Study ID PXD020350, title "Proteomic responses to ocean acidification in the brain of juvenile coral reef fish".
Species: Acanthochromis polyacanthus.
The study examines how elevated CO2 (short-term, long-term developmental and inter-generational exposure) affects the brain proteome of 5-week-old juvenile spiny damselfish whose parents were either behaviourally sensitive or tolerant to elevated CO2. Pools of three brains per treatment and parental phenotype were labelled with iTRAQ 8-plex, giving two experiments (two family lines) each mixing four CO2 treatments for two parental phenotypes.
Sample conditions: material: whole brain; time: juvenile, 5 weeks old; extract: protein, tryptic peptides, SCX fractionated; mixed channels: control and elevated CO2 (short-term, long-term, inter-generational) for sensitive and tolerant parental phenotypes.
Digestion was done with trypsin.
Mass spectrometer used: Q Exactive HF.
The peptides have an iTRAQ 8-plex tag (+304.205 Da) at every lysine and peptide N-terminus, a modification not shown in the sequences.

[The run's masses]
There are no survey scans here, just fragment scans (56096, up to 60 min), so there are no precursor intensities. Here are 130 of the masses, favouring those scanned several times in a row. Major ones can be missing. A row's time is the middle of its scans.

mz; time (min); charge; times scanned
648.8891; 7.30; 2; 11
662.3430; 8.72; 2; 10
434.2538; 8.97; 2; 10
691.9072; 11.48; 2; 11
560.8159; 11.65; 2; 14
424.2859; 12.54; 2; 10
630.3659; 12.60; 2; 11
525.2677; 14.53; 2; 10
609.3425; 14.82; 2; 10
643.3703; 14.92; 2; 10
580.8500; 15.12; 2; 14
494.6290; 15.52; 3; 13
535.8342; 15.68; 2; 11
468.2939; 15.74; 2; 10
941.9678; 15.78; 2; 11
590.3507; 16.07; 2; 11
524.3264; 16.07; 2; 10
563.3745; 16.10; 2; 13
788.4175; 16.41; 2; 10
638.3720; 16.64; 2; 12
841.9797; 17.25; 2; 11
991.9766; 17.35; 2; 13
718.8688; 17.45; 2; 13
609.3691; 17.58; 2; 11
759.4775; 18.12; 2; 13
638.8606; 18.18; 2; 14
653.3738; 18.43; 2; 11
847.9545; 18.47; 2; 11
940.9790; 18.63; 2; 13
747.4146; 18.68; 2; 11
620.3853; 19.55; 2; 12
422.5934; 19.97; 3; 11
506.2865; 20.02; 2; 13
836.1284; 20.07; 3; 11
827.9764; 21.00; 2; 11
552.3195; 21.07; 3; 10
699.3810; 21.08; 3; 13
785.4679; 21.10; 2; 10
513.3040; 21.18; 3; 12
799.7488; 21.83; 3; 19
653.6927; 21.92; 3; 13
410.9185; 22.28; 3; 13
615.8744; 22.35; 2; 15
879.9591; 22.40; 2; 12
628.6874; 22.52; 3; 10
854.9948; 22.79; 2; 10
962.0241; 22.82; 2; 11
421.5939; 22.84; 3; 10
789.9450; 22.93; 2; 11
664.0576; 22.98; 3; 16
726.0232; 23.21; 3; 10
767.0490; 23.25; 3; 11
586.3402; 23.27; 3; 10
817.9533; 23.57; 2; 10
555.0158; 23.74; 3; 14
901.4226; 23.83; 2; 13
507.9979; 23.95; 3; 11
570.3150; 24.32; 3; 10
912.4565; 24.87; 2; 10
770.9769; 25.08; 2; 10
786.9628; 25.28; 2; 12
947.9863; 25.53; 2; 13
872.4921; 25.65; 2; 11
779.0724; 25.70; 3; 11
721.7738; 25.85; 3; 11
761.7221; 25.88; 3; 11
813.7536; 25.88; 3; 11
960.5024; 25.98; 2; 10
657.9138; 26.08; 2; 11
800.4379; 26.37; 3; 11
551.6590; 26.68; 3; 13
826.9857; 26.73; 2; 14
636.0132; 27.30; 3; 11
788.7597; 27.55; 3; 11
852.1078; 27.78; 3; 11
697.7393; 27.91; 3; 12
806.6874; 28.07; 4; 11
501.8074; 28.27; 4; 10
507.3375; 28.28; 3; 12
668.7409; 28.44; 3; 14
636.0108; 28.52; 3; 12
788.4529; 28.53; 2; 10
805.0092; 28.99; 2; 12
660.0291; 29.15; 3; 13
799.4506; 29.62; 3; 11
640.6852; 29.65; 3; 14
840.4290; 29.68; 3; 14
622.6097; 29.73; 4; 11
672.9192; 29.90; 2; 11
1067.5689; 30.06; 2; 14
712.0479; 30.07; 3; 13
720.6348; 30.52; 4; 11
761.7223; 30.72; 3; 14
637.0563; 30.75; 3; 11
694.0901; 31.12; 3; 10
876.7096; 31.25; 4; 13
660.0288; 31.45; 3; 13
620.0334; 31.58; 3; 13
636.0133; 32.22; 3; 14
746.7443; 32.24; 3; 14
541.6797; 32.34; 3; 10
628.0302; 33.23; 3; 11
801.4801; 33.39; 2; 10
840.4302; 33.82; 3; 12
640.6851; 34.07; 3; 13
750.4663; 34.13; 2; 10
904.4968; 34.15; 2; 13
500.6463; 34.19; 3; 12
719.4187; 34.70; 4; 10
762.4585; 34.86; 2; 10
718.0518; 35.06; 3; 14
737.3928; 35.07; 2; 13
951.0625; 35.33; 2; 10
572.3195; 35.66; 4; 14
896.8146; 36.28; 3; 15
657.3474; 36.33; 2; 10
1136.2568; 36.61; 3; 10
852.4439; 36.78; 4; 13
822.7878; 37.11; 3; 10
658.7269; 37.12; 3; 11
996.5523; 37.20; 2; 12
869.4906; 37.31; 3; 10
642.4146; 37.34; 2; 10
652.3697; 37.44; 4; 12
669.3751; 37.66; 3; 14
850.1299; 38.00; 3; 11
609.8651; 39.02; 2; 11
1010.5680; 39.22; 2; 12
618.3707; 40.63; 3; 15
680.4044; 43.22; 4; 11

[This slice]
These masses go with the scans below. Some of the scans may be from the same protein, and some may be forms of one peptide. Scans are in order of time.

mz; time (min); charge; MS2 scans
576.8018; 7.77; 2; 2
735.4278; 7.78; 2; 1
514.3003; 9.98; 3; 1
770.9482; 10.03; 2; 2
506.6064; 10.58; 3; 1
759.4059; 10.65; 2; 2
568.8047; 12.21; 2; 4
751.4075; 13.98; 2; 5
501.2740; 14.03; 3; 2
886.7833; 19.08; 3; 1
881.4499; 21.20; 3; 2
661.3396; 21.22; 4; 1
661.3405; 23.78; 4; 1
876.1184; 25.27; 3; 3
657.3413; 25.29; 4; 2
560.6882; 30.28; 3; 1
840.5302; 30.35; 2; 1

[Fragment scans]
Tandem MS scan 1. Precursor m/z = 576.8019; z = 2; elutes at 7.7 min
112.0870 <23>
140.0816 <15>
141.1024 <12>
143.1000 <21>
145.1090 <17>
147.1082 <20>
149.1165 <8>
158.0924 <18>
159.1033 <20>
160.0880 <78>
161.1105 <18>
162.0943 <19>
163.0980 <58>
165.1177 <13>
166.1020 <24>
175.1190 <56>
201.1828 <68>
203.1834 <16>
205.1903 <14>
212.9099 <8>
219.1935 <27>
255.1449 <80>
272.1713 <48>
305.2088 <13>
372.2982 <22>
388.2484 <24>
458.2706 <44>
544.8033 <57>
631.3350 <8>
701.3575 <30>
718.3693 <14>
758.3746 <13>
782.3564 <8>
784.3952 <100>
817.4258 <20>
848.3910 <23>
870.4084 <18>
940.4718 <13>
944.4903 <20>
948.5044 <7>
Marked peaks: 175.1190 y_1+, 272.1713 y_2+, 458.2706 y_4+, 701.3575 y_6+, 782.3564 b_4+, 158.0924 y_1-NH3+, 255.1449 y_2-NH3+, 631.3350 b_3-CH4SO+, 718.3693 b_4-CH4SO+, 544.8033 precursor-CH4SO++, 112.0870 immonium R-NH3
First choice: M(ox)NESVPR
Match probability: 99%

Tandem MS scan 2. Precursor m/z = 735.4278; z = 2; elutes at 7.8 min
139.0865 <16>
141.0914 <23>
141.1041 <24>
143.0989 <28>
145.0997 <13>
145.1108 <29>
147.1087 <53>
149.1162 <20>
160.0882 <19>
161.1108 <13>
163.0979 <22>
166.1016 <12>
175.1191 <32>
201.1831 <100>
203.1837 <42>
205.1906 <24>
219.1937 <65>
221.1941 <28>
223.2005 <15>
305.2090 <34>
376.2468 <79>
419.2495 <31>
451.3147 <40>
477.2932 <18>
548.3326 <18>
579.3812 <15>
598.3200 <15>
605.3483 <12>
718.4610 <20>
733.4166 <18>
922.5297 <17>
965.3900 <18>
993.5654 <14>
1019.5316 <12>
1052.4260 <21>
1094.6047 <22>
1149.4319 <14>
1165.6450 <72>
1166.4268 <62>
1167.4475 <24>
Marked peaks: 451.3147 y_1+, 579.3812 y_2+, 922.5297 y_6+, 993.5654 y_7+, 1094.6047 y_8+, 376.2468 b_1+, 477.2932 b_2+, 548.3326 b_3+, 605.3483 b_4+, 733.4166 b_5+, 1019.5316 b_8+, 305.2090 whole tag
First choice: ATAGQSAQK
Match probability: 99%

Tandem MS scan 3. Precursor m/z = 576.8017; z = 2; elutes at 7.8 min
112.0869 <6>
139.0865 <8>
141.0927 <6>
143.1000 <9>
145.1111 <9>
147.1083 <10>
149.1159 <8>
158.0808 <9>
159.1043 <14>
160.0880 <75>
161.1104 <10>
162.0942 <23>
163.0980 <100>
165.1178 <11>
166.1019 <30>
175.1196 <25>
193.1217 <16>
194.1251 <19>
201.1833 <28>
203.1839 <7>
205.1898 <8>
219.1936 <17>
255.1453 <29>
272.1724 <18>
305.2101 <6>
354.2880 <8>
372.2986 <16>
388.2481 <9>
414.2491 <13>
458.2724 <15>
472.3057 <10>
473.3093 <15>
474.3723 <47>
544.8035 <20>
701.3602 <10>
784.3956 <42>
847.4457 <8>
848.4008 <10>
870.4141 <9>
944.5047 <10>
The same precursor as scan 1 and at about the same time. Recurring here: that scan's y_1+, y_2+, y_4+ and y_6+.
Marked peaks: 175.1196 y_1+, 272.1724 y_2+, 458.2724 y_4+, 701.3602 y_6+, 255.1453 y_2-NH3+, 544.8035 precursor-CH4SO++, 112.0869 immonium R-NH3, 305.2101 whole tag
First choice: M(ox)NESVPR
Match probability: 90%

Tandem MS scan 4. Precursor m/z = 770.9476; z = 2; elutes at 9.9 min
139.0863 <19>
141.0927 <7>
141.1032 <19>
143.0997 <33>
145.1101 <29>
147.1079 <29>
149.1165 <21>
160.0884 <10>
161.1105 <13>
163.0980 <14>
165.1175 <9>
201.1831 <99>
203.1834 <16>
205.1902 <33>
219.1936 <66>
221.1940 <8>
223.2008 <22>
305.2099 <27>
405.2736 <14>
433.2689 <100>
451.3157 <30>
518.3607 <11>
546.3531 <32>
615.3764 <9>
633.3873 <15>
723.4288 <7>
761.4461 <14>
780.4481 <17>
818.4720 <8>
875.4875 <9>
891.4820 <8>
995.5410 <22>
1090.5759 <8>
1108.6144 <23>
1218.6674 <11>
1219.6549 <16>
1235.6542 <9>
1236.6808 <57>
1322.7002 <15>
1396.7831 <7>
Marked peaks: 451.3157 y_1+, 723.4288 y_4+, 780.4481 y_5+, 995.5410 y_7+, 1108.6144 y_8+, 433.2689 b_1+, 546.3531 b_2+, 633.3873 b_3+, 761.4461 b_4+, 818.4720 b_5+, 875.4875 b_6+, 1090.5759 b_8+, 891.4820 y_6-NH3+, 615.3764 b_3-H2O+, 405.2736 a_1+, 518.3607 a_2+, 305.2099 whole tag
First choice: QLSQGGSQK
Match probability: 99%

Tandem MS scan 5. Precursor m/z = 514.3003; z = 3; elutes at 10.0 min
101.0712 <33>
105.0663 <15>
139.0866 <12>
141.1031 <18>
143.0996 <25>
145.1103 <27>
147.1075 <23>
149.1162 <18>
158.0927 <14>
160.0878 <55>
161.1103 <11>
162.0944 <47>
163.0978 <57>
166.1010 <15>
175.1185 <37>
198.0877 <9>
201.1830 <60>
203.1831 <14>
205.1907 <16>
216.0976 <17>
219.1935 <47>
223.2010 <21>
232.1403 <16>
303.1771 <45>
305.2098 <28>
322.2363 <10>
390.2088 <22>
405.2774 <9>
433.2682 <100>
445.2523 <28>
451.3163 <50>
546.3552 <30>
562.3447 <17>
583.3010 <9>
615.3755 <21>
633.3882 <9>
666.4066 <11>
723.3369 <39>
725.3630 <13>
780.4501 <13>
Same neutral mass as scan 4, at another charge and at about the same time. Shared peaks include that scan's b_1+, b_2+, b_3+, y_1+ and y_5+.
Marked peaks: 451.3163 y_1+, 666.4066 y_3+, 780.4501 y_5+, 433.2682 b_1+, 546.3552 b_2+, 633.3882 b_3+, 562.3447 y_2-NH3+, 615.3755 b_3-H2O+, 405.2774 a_1+, 101.0712 immonium Q, 305.2098 whole tag
First choice: QLSQGGSQK
Match probability: 99%

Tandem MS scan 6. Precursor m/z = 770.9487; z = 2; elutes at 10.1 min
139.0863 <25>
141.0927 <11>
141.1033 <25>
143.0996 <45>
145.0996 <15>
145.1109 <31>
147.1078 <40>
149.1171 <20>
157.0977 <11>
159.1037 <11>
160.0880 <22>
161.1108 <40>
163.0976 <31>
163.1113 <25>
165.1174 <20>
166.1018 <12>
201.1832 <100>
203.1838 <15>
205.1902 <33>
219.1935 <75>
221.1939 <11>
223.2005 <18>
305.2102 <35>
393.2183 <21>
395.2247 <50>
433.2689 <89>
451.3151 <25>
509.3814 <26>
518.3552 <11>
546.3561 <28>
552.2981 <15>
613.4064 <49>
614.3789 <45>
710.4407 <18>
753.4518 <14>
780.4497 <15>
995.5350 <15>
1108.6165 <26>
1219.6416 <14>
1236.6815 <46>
The same precursor as scan 4 and at about the same time. Shared peaks include scan 4's b_1+, b_2+, y_1+, y_5+, y_7+ and y_8+.
Marked peaks: 451.3151 y_1+, 780.4497 y_5+, 995.5350 y_7+, 1108.6165 y_8+, 433.2689 b_1+, 546.3561 b_2+, 518.3552 a_2+, 305.2102 whole tag
First choice: QLSQGGSQK
Match probability: 99%

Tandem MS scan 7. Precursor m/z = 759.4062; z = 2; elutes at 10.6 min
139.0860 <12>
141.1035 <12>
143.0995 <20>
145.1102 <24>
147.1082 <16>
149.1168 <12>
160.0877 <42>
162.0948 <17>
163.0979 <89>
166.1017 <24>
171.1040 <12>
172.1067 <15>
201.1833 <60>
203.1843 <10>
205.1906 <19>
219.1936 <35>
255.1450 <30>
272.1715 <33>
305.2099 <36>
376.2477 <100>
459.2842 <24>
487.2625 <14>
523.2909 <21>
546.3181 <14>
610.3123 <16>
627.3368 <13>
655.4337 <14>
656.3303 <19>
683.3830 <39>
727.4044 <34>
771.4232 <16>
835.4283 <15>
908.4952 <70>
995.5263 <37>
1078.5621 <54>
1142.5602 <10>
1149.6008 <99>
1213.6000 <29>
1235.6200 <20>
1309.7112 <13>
Marked peaks: 272.1715 y_2+, 487.2625 y_4+, 683.3830 y_6+, 908.4952 y_8+, 995.5263 y_9+, 1142.5602 y_10+, 376.2477 b_1+, 610.3123 b_3+, 835.4283 b_5+, 255.1450 y_2-NH3+, 1078.5621 y_10-CH4SO+, 459.2842 b_2-CH4SO+, 546.3181 b_3-CH4SO+, 727.4044 precursor-CH4SO++, 305.2099 whole tag
First choice: AM(ox)SPQPVSQPR
Match probability: 99%

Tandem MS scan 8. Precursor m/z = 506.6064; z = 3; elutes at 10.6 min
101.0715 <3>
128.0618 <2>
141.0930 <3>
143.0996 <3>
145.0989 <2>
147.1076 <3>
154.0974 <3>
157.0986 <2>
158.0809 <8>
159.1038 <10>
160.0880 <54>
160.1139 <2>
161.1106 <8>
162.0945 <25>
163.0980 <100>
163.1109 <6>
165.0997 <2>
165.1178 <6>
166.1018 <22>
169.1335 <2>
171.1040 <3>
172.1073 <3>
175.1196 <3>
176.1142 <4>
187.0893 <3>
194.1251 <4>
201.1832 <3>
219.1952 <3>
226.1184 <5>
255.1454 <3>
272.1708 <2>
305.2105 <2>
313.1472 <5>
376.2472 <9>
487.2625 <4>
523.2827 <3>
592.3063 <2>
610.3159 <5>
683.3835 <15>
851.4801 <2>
Same neutral mass as scan 7, in a different charge state and at about the same time. Shared peaks include that scan's b_1+, b_3+, y_2+, y_4+ and y_6+.
Marked peaks: 175.1196 y_1+, 272.1708 y_2+, 487.2625 y_4+, 683.3835 y_6+, 376.2472 b_1+, 523.2827 b_2+, 610.3159 b_3+, 255.1454 y_2-NH3+, 592.3063 b_3-H2O+, 101.0715 immonium Q, 305.2105 whole tag
First choice: AM(ox)SPQPVSQPR
Match probability: 90%

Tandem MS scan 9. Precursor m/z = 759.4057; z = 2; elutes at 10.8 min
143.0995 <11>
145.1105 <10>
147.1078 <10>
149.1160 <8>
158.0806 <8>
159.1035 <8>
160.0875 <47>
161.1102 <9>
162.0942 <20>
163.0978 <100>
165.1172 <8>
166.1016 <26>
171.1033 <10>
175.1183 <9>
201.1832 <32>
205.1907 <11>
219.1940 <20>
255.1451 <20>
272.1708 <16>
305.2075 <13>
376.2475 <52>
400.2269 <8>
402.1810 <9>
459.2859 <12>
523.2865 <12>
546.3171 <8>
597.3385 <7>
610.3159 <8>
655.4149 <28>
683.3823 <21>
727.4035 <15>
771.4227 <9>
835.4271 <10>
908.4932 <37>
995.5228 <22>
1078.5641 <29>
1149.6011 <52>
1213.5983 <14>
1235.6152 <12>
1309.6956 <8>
The same neutral mass as scan 8, in a different charge state and at about the same time. Shared peaks include scan 8's b_1+, b_2+, b_3+, y_1+, y_2+ and y_6+.
Marked peaks: 175.1183 y_1+, 272.1708 y_2+, 400.2269 y_3+, 683.3823 y_6+, 908.4932 y_8+, 995.5228 y_9+, 376.2475 b_1+, 523.2865 b_2+, 610.3159 b_3+, 835.4271 b_5+, 255.1451 y_2-NH3+, 1078.5641 y_10-CH4SO+, 459.2859 b_2-CH4SO+, 546.3171 b_3-CH4SO+, 771.4227 b_5-CH4SO+, 727.4035 precursor-CH4SO++
First choice: AM(ox)SPQPVSQPR
Match probability: 99%

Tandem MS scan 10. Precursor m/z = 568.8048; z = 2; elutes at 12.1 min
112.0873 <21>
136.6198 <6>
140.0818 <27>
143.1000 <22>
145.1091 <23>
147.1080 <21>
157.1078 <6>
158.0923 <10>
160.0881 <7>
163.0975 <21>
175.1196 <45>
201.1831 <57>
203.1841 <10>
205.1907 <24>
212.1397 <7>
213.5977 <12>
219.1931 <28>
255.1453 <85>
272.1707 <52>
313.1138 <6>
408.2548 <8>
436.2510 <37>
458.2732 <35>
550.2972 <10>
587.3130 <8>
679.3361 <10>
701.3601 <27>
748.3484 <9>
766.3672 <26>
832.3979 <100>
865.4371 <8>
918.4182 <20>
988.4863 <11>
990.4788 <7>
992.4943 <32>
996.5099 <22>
Compared with scan 3, this peptide measures about 15.99 Da lighter. Recurring here: that scan's y_1+, y_2+, y_4+ and y_6+.
Marked peaks: 175.1196 y_1+, 272.1707 y_2+, 458.2732 y_4+, 587.3130 y_5+, 701.3601 y_6+, 436.2510 b_1+, 550.2972 b_2+, 679.3361 b_3+, 766.3672 b_4+, 865.4371 b_5+, 157.1078 y_1-H2O+, 158.0923 y_1-NH3+, 255.1453 y_2-NH3+, 748.3484 b_4-H2O+, 408.2548 a_1+, 112.0873 immonium R-NH3
First choice: MNESVPR
Match probability: 99%

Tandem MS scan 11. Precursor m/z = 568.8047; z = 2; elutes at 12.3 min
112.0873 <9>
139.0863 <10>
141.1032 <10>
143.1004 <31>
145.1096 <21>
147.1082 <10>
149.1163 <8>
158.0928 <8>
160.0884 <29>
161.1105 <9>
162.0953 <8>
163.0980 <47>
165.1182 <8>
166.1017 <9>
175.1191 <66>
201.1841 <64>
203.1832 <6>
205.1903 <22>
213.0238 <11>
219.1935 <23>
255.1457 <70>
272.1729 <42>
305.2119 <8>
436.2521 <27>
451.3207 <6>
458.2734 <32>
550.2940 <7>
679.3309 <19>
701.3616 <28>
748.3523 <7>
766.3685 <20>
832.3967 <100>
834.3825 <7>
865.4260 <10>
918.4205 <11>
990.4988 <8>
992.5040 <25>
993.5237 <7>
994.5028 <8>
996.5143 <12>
Same precursor as scan 10 and at about the same time. Recurring here: scan 10's b_2+, b_3+, b_4+, b_5+, y_1+, y_2+, y_4+ and y_6+.
Marked peaks: 175.1191 y_1+, 272.1729 y_2+, 458.2734 y_4+, 701.3616 y_6+, 436.2521 b_1+, 550.2940 b_2+, 679.3309 b_3+, 766.3685 b_4+, 865.4260 b_5+, 158.0928 y_1-NH3+, 255.1457 y_2-NH3+, 748.3523 b_4-H2O+, 112.0873 immonium R-NH3, 305.2119 whole tag
First choice: MNESVPR
Match probability: 99%

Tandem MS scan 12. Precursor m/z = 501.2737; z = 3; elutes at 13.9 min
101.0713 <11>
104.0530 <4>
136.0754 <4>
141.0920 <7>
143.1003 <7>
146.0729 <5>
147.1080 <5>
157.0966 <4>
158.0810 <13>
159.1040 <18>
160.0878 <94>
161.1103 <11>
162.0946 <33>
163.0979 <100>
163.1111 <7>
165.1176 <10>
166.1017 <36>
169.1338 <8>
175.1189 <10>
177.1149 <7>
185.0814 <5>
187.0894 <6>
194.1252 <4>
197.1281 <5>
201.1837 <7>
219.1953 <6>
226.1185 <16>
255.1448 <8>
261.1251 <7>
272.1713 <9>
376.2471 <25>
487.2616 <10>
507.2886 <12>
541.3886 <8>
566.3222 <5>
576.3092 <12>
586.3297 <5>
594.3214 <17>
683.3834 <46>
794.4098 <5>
Relative to scan 9, the neutral mass is about 16.00 Da lighter. Shared peaks include scan 9's b_1+, y_1+, y_2+ and y_6+. Shifted by that mass: that scan's b_2+ to 507.2886, b_3+ to 594.3214.
Marked peaks: 175.1189 y_1+, 272.1713 y_2+, 487.2616 y_4+, 586.3297 y_5+, 683.3834 y_6+, 376.2471 b_1+, 507.2886 b_2+, 594.3214 b_3+, 255.1448 y_2-NH3+, 794.4098 y_7-NH3+, 576.3092 b_3-H2O+, 566.3222 a_3+, 101.0713 immonium Q, 104.0530 immonium M
First choice: AMSPQPVSQPR
Match probability: 99%

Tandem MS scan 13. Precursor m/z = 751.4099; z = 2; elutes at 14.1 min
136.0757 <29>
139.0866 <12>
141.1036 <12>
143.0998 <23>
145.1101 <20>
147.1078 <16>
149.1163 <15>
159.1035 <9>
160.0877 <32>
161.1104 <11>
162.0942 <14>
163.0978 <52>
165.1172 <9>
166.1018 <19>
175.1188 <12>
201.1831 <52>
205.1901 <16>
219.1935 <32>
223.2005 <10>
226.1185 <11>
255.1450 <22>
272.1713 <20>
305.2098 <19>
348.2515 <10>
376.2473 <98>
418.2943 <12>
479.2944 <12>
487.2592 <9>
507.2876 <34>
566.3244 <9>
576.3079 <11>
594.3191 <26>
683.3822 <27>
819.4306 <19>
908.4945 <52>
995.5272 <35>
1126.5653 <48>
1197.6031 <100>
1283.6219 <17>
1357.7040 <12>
The same neutral mass as scan 12, at another charge and at about the same time. Shared peaks include scan 12's b_1+, b_2+, b_3+, y_1+, y_2+, y_4+ and y_6+.
Marked peaks: 175.1188 y_1+, 272.1713 y_2+, 487.2592 y_4+, 683.3822 y_6+, 908.4945 y_8+, 995.5272 y_9+, 1126.5653 y_10+, 376.2473 b_1+, 507.2876 b_2+, 594.3191 b_3+, 819.4306 b_5+, 255.1450 y_2-NH3+, 576.3079 b_3-H2O+, 348.2515 a_1+, 479.2944 a_2+, 566.3244 a_3+, 226.1185 internal PQ, 305.2098 whole tag
First choice: AMSPQPVSQPR
Match probability: 99%

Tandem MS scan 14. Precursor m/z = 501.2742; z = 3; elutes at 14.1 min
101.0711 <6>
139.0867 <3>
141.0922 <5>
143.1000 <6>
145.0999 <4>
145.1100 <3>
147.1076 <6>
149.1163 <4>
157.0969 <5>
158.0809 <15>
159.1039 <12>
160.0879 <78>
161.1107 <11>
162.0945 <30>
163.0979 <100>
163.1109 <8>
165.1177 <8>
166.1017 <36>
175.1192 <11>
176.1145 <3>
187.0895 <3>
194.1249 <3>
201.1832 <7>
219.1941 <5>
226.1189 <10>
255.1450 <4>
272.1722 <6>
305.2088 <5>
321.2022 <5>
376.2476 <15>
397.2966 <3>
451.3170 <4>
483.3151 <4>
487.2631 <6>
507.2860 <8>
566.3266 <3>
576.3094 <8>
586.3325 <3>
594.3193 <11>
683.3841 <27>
Same precursor as scan 12 and at about the same time. Recurring here: that scan's b_1+, b_2+, b_3+, y_1+, y_2+, y_4+, y_5+ and y_6+.
Marked peaks: 175.1192 y_1+, 272.1722 y_2+, 487.2631 y_4+, 586.3325 y_5+, 683.3841 y_6+, 376.2476 b_1+, 507.2860 b_2+, 594.3193 b_3+, 255.1450 y_2-NH3+, 576.3094 b_3-H2O+, 566.3266 a_3+, 101.0711 immonium Q
First choice: AMSPQPVSQPR
Match probability: 99%

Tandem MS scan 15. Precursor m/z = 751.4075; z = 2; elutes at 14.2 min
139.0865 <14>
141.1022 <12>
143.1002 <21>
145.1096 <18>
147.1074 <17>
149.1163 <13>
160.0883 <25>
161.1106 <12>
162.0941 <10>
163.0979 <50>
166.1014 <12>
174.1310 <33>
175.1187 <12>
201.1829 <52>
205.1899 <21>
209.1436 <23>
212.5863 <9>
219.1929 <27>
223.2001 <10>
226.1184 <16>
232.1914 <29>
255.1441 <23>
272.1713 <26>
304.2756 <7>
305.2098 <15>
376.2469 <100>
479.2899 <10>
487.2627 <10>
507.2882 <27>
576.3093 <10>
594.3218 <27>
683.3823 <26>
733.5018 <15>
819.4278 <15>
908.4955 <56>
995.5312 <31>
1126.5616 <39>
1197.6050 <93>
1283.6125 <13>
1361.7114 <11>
The same neutral mass as scan 14, at another charge and at about the same time. Shared peaks include that scan's b_1+, b_2+, b_3+, y_1+, y_2+, y_4+ and y_6+.
Marked peaks: 175.1187 y_1+, 272.1713 y_2+, 487.2627 y_4+, 683.3823 y_6+, 908.4955 y_8+, 995.5312 y_9+, 1126.5616 y_10+, 376.2469 b_1+, 507.2882 b_2+, 594.3218 b_3+, 819.4278 b_5+, 255.1441 y_2-NH3+, 576.3093 b_3-H2O+, 479.2899 a_2+, 226.1184 internal PQ, 305.2098 whole tag
First choice: AMSPQPVSQPR
Match probability: 99%

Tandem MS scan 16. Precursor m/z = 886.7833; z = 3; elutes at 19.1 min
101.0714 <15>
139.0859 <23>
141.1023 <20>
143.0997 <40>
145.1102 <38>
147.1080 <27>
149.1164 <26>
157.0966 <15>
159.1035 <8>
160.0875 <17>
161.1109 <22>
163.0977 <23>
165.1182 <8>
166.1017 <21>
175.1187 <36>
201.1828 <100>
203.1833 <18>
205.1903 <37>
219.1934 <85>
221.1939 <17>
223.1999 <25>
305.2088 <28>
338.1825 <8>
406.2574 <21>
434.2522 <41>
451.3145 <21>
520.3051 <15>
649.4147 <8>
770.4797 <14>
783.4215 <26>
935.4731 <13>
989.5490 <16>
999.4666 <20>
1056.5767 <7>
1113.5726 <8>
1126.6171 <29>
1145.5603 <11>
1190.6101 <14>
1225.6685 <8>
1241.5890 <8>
Marked peaks: 175.1187 y_1+, 338.1825 y_2+, 770.4797 y_3+, 1190.6101 y_7+, 406.2574 b_1+, 520.3051 b_2+, 999.4666 b_7+, 1241.5890 b_9+, 434.2522 y_4-H2O++, 1126.6171 y_7-CH4SO+, 935.4731 b_7-CH4SO+, 101.0714 immonium Q, 305.2088 whole tag
First choice: TNTGSSM(ox)LEQVAM(ox)SDKYR
Match probability: 90%

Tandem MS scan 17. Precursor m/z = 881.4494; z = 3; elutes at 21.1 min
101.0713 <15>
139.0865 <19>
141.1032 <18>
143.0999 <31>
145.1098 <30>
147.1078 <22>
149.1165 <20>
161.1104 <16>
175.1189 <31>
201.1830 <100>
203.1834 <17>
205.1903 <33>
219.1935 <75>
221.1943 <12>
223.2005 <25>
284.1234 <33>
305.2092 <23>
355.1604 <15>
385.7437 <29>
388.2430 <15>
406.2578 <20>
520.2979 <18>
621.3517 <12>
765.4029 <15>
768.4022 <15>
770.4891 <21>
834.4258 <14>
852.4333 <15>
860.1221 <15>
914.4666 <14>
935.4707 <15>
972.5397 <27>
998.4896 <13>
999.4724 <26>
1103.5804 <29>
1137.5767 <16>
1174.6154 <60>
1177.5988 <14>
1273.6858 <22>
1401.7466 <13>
Compared with scan 16, this peptide measures about 16.00 Da lighter. The peaks in common include scan 16's b_1+, b_2+, b_7+, y_1+ and y_3+. Shifted by that mass: scan 16's y_7+ to 1174.6154.
Marked peaks: 175.1189 y_1+, 770.4891 y_3+, 385.7437 y_3++, 972.5397 y_5+, 1103.5804 y_6+, 1174.6154 y_7+, 1273.6858 y_8+, 1401.7466 y_9+, 406.2578 b_1+, 520.2979 b_2+, 621.3517 b_3+, 765.4029 b_5+, 852.4333 b_6+, 999.4724 b_7+, 834.4258 b_6-H2O+, 935.4707 b_7-CH4SO+, 1177.5988 b_9-CH4SO+, 860.1221 precursor-CH4SO+++, 101.0713 immonium Q
First choice: TNTGSSM(ox)LEQVAMSDKYR
Match probability: 99%

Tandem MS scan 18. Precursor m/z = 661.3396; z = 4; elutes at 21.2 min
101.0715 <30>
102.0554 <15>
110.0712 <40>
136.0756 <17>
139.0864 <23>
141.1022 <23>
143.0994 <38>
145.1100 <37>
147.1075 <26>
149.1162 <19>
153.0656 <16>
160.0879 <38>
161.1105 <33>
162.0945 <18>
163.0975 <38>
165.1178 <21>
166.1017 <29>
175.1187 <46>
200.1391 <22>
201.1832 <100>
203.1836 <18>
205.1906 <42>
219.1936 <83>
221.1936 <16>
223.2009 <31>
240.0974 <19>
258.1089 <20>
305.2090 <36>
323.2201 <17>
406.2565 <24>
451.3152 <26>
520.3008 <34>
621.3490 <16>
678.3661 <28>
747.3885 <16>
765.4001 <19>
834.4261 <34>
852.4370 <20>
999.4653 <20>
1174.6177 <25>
The same neutral mass as scan 17, at another charge and at about the same time. Recurring here: scan 17's b_1+, b_2+, b_3+, b_5+, b_6+, b_7+, y_1+ and y_7+.
Marked peaks: 175.1187 y_1+, 1174.6177 y_7+, 406.2565 b_1+, 520.3008 b_2+, 621.3490 b_3+, 678.3661 b_4+, 765.4001 b_5+, 852.4370 b_6+, 999.4653 b_7+, 747.3885 b_5-H2O+, 834.4261 b_6-H2O+, 101.0715 immonium Q, 102.0554 immonium E, 136.0756 immonium Y, 305.2090 whole tag
First choice: TNTGSSM(ox)LEQVAMSDKYR
Match probability: 95%

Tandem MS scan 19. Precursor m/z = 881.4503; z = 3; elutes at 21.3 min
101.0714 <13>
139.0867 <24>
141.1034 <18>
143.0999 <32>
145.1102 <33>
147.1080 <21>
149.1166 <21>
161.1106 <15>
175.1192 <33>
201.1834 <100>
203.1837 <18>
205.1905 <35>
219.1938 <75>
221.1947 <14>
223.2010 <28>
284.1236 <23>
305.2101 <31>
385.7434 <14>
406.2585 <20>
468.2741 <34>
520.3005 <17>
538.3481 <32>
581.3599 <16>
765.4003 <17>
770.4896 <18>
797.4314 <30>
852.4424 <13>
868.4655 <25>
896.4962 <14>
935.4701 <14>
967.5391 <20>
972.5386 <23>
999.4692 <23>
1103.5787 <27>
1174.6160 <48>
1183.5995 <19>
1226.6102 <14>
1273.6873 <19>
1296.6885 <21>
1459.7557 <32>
Same neutral mass as scan 18, at another charge and at about the same time. Shared peaks include that scan's b_1+, b_2+, b_5+, b_6+, b_7+, y_1+ and y_7+.
Marked peaks: 175.1192 y_1+, 770.4896 y_3+, 385.7434 y_3++, 972.5386 y_5+, 1103.5787 y_6+, 1174.6160 y_7+, 1273.6873 y_8+, 406.2585 b_1+, 520.3005 b_2+, 765.4003 b_5+, 852.4424 b_6+, 999.4692 b_7+, 935.4701 b_7-CH4SO+, 101.0714 immonium Q, 305.2101 whole tag
First choice: TNTGSSM(ox)LEQVAMSDKYR
Match probability: 99%

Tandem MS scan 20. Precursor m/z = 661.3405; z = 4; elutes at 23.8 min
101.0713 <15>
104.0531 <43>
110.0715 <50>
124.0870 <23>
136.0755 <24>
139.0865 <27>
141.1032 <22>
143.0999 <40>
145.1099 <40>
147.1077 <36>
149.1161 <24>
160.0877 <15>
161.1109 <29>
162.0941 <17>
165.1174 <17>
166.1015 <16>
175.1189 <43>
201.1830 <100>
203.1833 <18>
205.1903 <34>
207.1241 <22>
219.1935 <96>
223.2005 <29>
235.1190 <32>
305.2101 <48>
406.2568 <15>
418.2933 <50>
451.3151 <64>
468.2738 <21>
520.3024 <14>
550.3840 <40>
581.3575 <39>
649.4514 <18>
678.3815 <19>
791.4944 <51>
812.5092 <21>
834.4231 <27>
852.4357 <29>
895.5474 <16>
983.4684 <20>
Same precursor as scan 18, but 3 min later. A modification may sit on another residue here, which would move the fragments between the two sites. Shared peaks include scan 18's b_1+, b_2+, b_4+, b_6+ and y_1+.
Marked peaks: 175.1189 y_1+, 406.2568 b_1+, 520.3024 b_2+, 678.3815 b_4+, 852.4357 b_6+, 983.4684 b_7+, 834.4231 b_6-H2O+, 101.0713 immonium Q, 104.0531 immonium M, 136.0755 immonium Y, 305.2101 whole tag
First choice: TNTGSSMLEQVAM(ox)SDKYR
Match probability: 85%
Other candidates: TNTGSSM(ox)LEQVAMSDKYR (5%)

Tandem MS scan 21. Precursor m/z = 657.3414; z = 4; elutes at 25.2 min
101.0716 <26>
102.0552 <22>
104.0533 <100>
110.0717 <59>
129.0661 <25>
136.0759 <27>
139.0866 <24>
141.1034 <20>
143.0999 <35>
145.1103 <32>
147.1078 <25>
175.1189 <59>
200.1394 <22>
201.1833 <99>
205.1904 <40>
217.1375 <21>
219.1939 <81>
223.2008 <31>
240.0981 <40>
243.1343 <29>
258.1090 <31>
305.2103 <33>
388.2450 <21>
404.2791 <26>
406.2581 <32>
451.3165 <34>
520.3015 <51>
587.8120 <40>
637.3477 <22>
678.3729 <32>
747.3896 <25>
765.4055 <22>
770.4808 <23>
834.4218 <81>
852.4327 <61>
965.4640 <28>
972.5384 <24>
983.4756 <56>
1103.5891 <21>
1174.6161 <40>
Relative to scan 17, the neutral mass is about 15.99 Da lighter. Recurring here: scan 17's b_2+, b_5+, b_6+, y_1+, y_3+, y_5+, y_6+ and y_7+. Shifted by that mass: scan 17's b_7+ to 983.4756.
Marked peaks: 175.1189 y_1+, 770.4808 y_3+, 972.5384 y_5+, 1103.5891 y_6+, 1174.6161 y_7+, 587.8120 y_7++, 637.3477 y_8++, 406.2581 b_1+, 520.3015 b_2+, 678.3729 b_4+, 765.4055 b_5+, 852.4327 b_6+, 983.4756 b_7+, 747.3896 b_5-H2O+, 834.4218 b_6-H2O+, 965.4640 b_7-H2O+, 240.0981 internal EQ-H2O, 243.1343 internal LE, 258.1090 internal EQ, 101.0716 immonium Q, 102.0552 immonium E, 104.0533 immonium M, 136.0759 immonium Y, 305.2103 whole tag
First choice: TNTGSSMLEQVAMSDKYR
Match probability: 99%

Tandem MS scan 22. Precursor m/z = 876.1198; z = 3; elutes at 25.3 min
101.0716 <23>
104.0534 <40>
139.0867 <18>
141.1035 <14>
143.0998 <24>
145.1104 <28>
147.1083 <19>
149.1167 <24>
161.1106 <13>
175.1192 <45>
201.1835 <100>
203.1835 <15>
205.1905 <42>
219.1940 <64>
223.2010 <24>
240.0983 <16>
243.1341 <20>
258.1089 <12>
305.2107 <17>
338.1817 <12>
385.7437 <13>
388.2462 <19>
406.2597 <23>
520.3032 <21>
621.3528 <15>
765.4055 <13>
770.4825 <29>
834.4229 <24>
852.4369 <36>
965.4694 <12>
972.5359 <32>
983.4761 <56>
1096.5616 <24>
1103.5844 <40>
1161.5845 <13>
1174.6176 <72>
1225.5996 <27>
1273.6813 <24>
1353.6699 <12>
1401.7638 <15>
Same neutral mass as scan 21, in a different charge state and at about the same time. Shared peaks include scan 21's b_5+, b_6+, b_7+, y_1+, y_3+, y_5+, y_6+ and y_7+.
Marked peaks: 175.1192 y_1+, 338.1817 y_2+, 770.4825 y_3+, 385.7437 y_3++, 972.5359 y_5+, 1103.5844 y_6+, 1174.6176 y_7+, 1273.6813 y_8+, 406.2597 b_1+, 520.3032 b_2+, 621.3528 b_3+, 765.4055 b_5+, 852.4369 b_6+, 983.4761 b_7+, 1096.5616 b_8+, 1225.5996 b_9+, 1353.6699 b_10+, 834.4229 b_6-H2O+, 965.4694 b_7-H2O+, 240.0983 internal EQ-H2O, 243.1341 internal LE, 258.1089 internal EQ, 101.0716 immonium Q, 104.0534 immonium M, 305.2107 whole tag
First choice: TNTGSSMLEQVAMSDKYR
Match probability: 99%

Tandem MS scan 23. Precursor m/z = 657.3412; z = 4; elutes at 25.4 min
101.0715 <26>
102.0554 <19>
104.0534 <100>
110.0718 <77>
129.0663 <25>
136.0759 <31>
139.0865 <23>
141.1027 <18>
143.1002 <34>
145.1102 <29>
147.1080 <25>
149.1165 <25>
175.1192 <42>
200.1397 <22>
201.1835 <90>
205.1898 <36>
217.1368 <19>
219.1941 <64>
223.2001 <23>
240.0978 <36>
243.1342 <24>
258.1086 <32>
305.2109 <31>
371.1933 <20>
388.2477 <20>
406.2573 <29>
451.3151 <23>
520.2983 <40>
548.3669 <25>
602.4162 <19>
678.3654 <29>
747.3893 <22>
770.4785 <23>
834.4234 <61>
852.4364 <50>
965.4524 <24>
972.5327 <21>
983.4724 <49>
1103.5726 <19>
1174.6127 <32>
Same precursor as scan 21 and at about the same time. Recurring here: that scan's b_4+, b_6+, b_7+, y_1+, y_3+, y_5+, y_6+ and y_7+.
Marked peaks: 175.1192 y_1+, 770.4785 y_3+, 972.5327 y_5+, 1103.5726 y_6+, 1174.6127 y_7+, 406.2573 b_1+, 520.2983 b_2+, 678.3654 b_4+, 852.4364 b_6+, 983.4724 b_7+, 747.3893 b_5-H2O+, 834.4234 b_6-H2O+, 965.4524 b_7-H2O+, 240.0978 internal EQ-H2O, 243.1342 internal LE, 258.1086 internal EQ, 371.1933 internal LEQ, 101.0715 immonium Q, 102.0554 immonium E, 104.0534 immonium M, 136.0759 immonium Y, 305.2109 whole tag
First choice: TNTGSSMLEQVAMSDKYR
Match probability: 99%

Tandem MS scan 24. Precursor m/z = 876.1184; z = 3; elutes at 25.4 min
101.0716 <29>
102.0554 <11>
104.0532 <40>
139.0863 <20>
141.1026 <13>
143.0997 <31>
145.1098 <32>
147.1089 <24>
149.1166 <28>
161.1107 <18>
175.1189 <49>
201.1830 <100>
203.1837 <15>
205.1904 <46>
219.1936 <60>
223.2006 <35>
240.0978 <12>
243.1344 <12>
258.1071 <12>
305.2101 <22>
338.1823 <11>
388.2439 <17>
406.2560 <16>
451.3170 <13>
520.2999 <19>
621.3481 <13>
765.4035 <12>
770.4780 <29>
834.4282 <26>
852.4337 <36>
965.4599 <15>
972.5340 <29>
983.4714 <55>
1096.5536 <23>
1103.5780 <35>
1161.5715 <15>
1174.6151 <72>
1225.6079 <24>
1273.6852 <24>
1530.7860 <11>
The same neutral mass as scan 23, in a different charge state and at about the same time. Recurring here: that scan's b_2+, b_6+, b_7+, y_1+, y_3+, y_5+, y_6+ and y_7+.
Marked peaks: 175.1189 y_1+, 338.1823 y_2+, 770.4780 y_3+, 972.5340 y_5+, 1103.5780 y_6+, 1174.6151 y_7+, 1273.6852 y_8+, 1530.7860 y_10+, 406.2560 b_1+, 520.2999 b_2+, 621.3481 b_3+, 765.4035 b_5+, 852.4337 b_6+, 983.4714 b_7+, 1096.5536 b_8+, 1225.6079 b_9+, 834.4282 b_6-H2O+, 965.4599 b_7-H2O+, 240.0978 internal EQ-H2O, 243.1344 internal LE, 258.1071 internal EQ, 101.0716 immonium Q, 102.0554 immonium E, 104.0532 immonium M, 305.2101 whole tag
First choice: TNTGSSMLEQVAMSDKYR
Match probability: 99%

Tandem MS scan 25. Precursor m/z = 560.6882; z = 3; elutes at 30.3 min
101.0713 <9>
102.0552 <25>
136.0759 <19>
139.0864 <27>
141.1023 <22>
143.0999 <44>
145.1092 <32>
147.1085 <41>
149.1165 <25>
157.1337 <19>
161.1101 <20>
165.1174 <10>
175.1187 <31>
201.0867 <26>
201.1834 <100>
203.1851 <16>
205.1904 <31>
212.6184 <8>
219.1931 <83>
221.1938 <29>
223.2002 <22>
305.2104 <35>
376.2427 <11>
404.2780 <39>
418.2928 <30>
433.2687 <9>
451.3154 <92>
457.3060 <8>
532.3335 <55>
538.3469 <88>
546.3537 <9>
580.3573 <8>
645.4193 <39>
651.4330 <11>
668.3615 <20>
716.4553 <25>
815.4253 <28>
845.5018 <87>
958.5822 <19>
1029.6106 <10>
Marked peaks: 451.3154 y_1+, 538.3469 y_2+, 651.4330 y_3+, 404.2780 b_1+, 532.3335 b_2+, 645.4193 b_3+, 716.4553 b_4+, 845.5018 b_5+, 958.5822 b_6+, 1029.6106 b_7+, 101.0713 immonium Q, 102.0552 immonium E, 305.2104 whole tag
First choice: VQIAELAISK
Match probability: 99%

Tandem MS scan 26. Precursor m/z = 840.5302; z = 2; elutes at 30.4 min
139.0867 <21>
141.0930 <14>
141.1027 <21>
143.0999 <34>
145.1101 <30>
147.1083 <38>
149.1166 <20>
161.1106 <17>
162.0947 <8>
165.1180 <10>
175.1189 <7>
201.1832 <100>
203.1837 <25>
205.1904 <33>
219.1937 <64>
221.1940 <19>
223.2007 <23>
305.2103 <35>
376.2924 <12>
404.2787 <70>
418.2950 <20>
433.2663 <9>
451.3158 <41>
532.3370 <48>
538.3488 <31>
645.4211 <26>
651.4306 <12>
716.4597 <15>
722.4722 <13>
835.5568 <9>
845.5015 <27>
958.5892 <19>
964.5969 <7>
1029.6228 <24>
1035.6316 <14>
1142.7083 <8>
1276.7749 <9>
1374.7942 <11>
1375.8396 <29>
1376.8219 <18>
Same neutral mass as scan 25, at another charge and at about the same time. The peaks in common include scan 25's b_3+, b_4+, b_5+, b_6+, b_7+, y_1+, y_2+ and y_3+.
Marked peaks: 451.3158 y_1+, 538.3488 y_2+, 651.4306 y_3+, 722.4722 y_4+, 835.5568 y_5+, 964.5969 y_6+, 1035.6316 y_7+, 1276.7749 y_9+, 404.2787 b_1+, 532.3370 b_2+, 645.4211 b_3+, 716.4597 b_4+, 845.5015 b_5+, 958.5892 b_6+, 1029.6228 b_7+, 1142.7083 b_8+, 305.2103 whole tag
First choice: VQIAELAISK
Match probability: 99%

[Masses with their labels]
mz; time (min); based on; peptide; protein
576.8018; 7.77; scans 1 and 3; M(ox)NESVPR; Synapsin-1 (A0A3Q1FM25)
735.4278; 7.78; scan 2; ATAGQSAQK; Synapsin-1 (A0A3Q1FM25)
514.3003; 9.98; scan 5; QLSQGGSQK; Synapsin-1 (A0A3Q1FM25)
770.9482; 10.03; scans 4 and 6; QLSQGGSQK; Synapsin-1 (A0A3Q1FM25)
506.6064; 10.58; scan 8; AM(ox)SPQPVSQPR; Synapsin-1 (A0A3Q1FM25)
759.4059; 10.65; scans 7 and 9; AM(ox)SPQPVSQPR; Synapsin-1 (A0A3Q1FM25)
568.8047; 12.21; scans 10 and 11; MNESVPR; Synapsin-1 (A0A3Q1FM25)
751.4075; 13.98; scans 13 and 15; AMSPQPVSQPR; Synapsin-1 (A0A3Q1FM25)
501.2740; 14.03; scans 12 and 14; AMSPQPVSQPR; Synapsin-1 (A0A3Q1FM25)
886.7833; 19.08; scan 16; TNTGSSM(ox)LEQVAM(ox)SDKYR; Synapsin-1 (A0A3Q1FM25)
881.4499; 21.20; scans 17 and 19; TNTGSSM(ox)LEQVAMSDKYR; Synapsin-1 (A0A3Q1FM25)
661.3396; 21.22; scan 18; TNTGSSM(ox)LEQVAMSDKYR; Synapsin-1 (A0A3Q1FM25)
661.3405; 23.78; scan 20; TNTGSSMLEQVAM(ox)SDKYR (site uncertain); Synapsin-1 (A0A3Q1FM25)
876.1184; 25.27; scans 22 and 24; TNTGSSMLEQVAMSDKYR; Synapsin-1 (A0A3Q1FM25)
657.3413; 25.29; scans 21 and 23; TNTGSSMLEQVAMSDKYR; Synapsin-1 (A0A3Q1FM25)
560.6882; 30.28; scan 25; VQIAELAISK; Synapsin-1 (A0A3Q1FM25)
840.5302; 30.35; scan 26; VQIAELAISK; Synapsin-1 (A0A3Q1FM25)

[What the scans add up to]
- Scans 1, 2, 3, 4, 5, 6, 7, 8, 9, 10, 11, 12, 13, 14, 15, 16, 17, 18, 19, 20, 21, 22, 23, 24, 25 and 26: 6 peptides of Synapsin-1 (A0A3Q1FM25). These scans cover residues 321-338, 388-404, 413-432 and 552-560 of its 624 residues.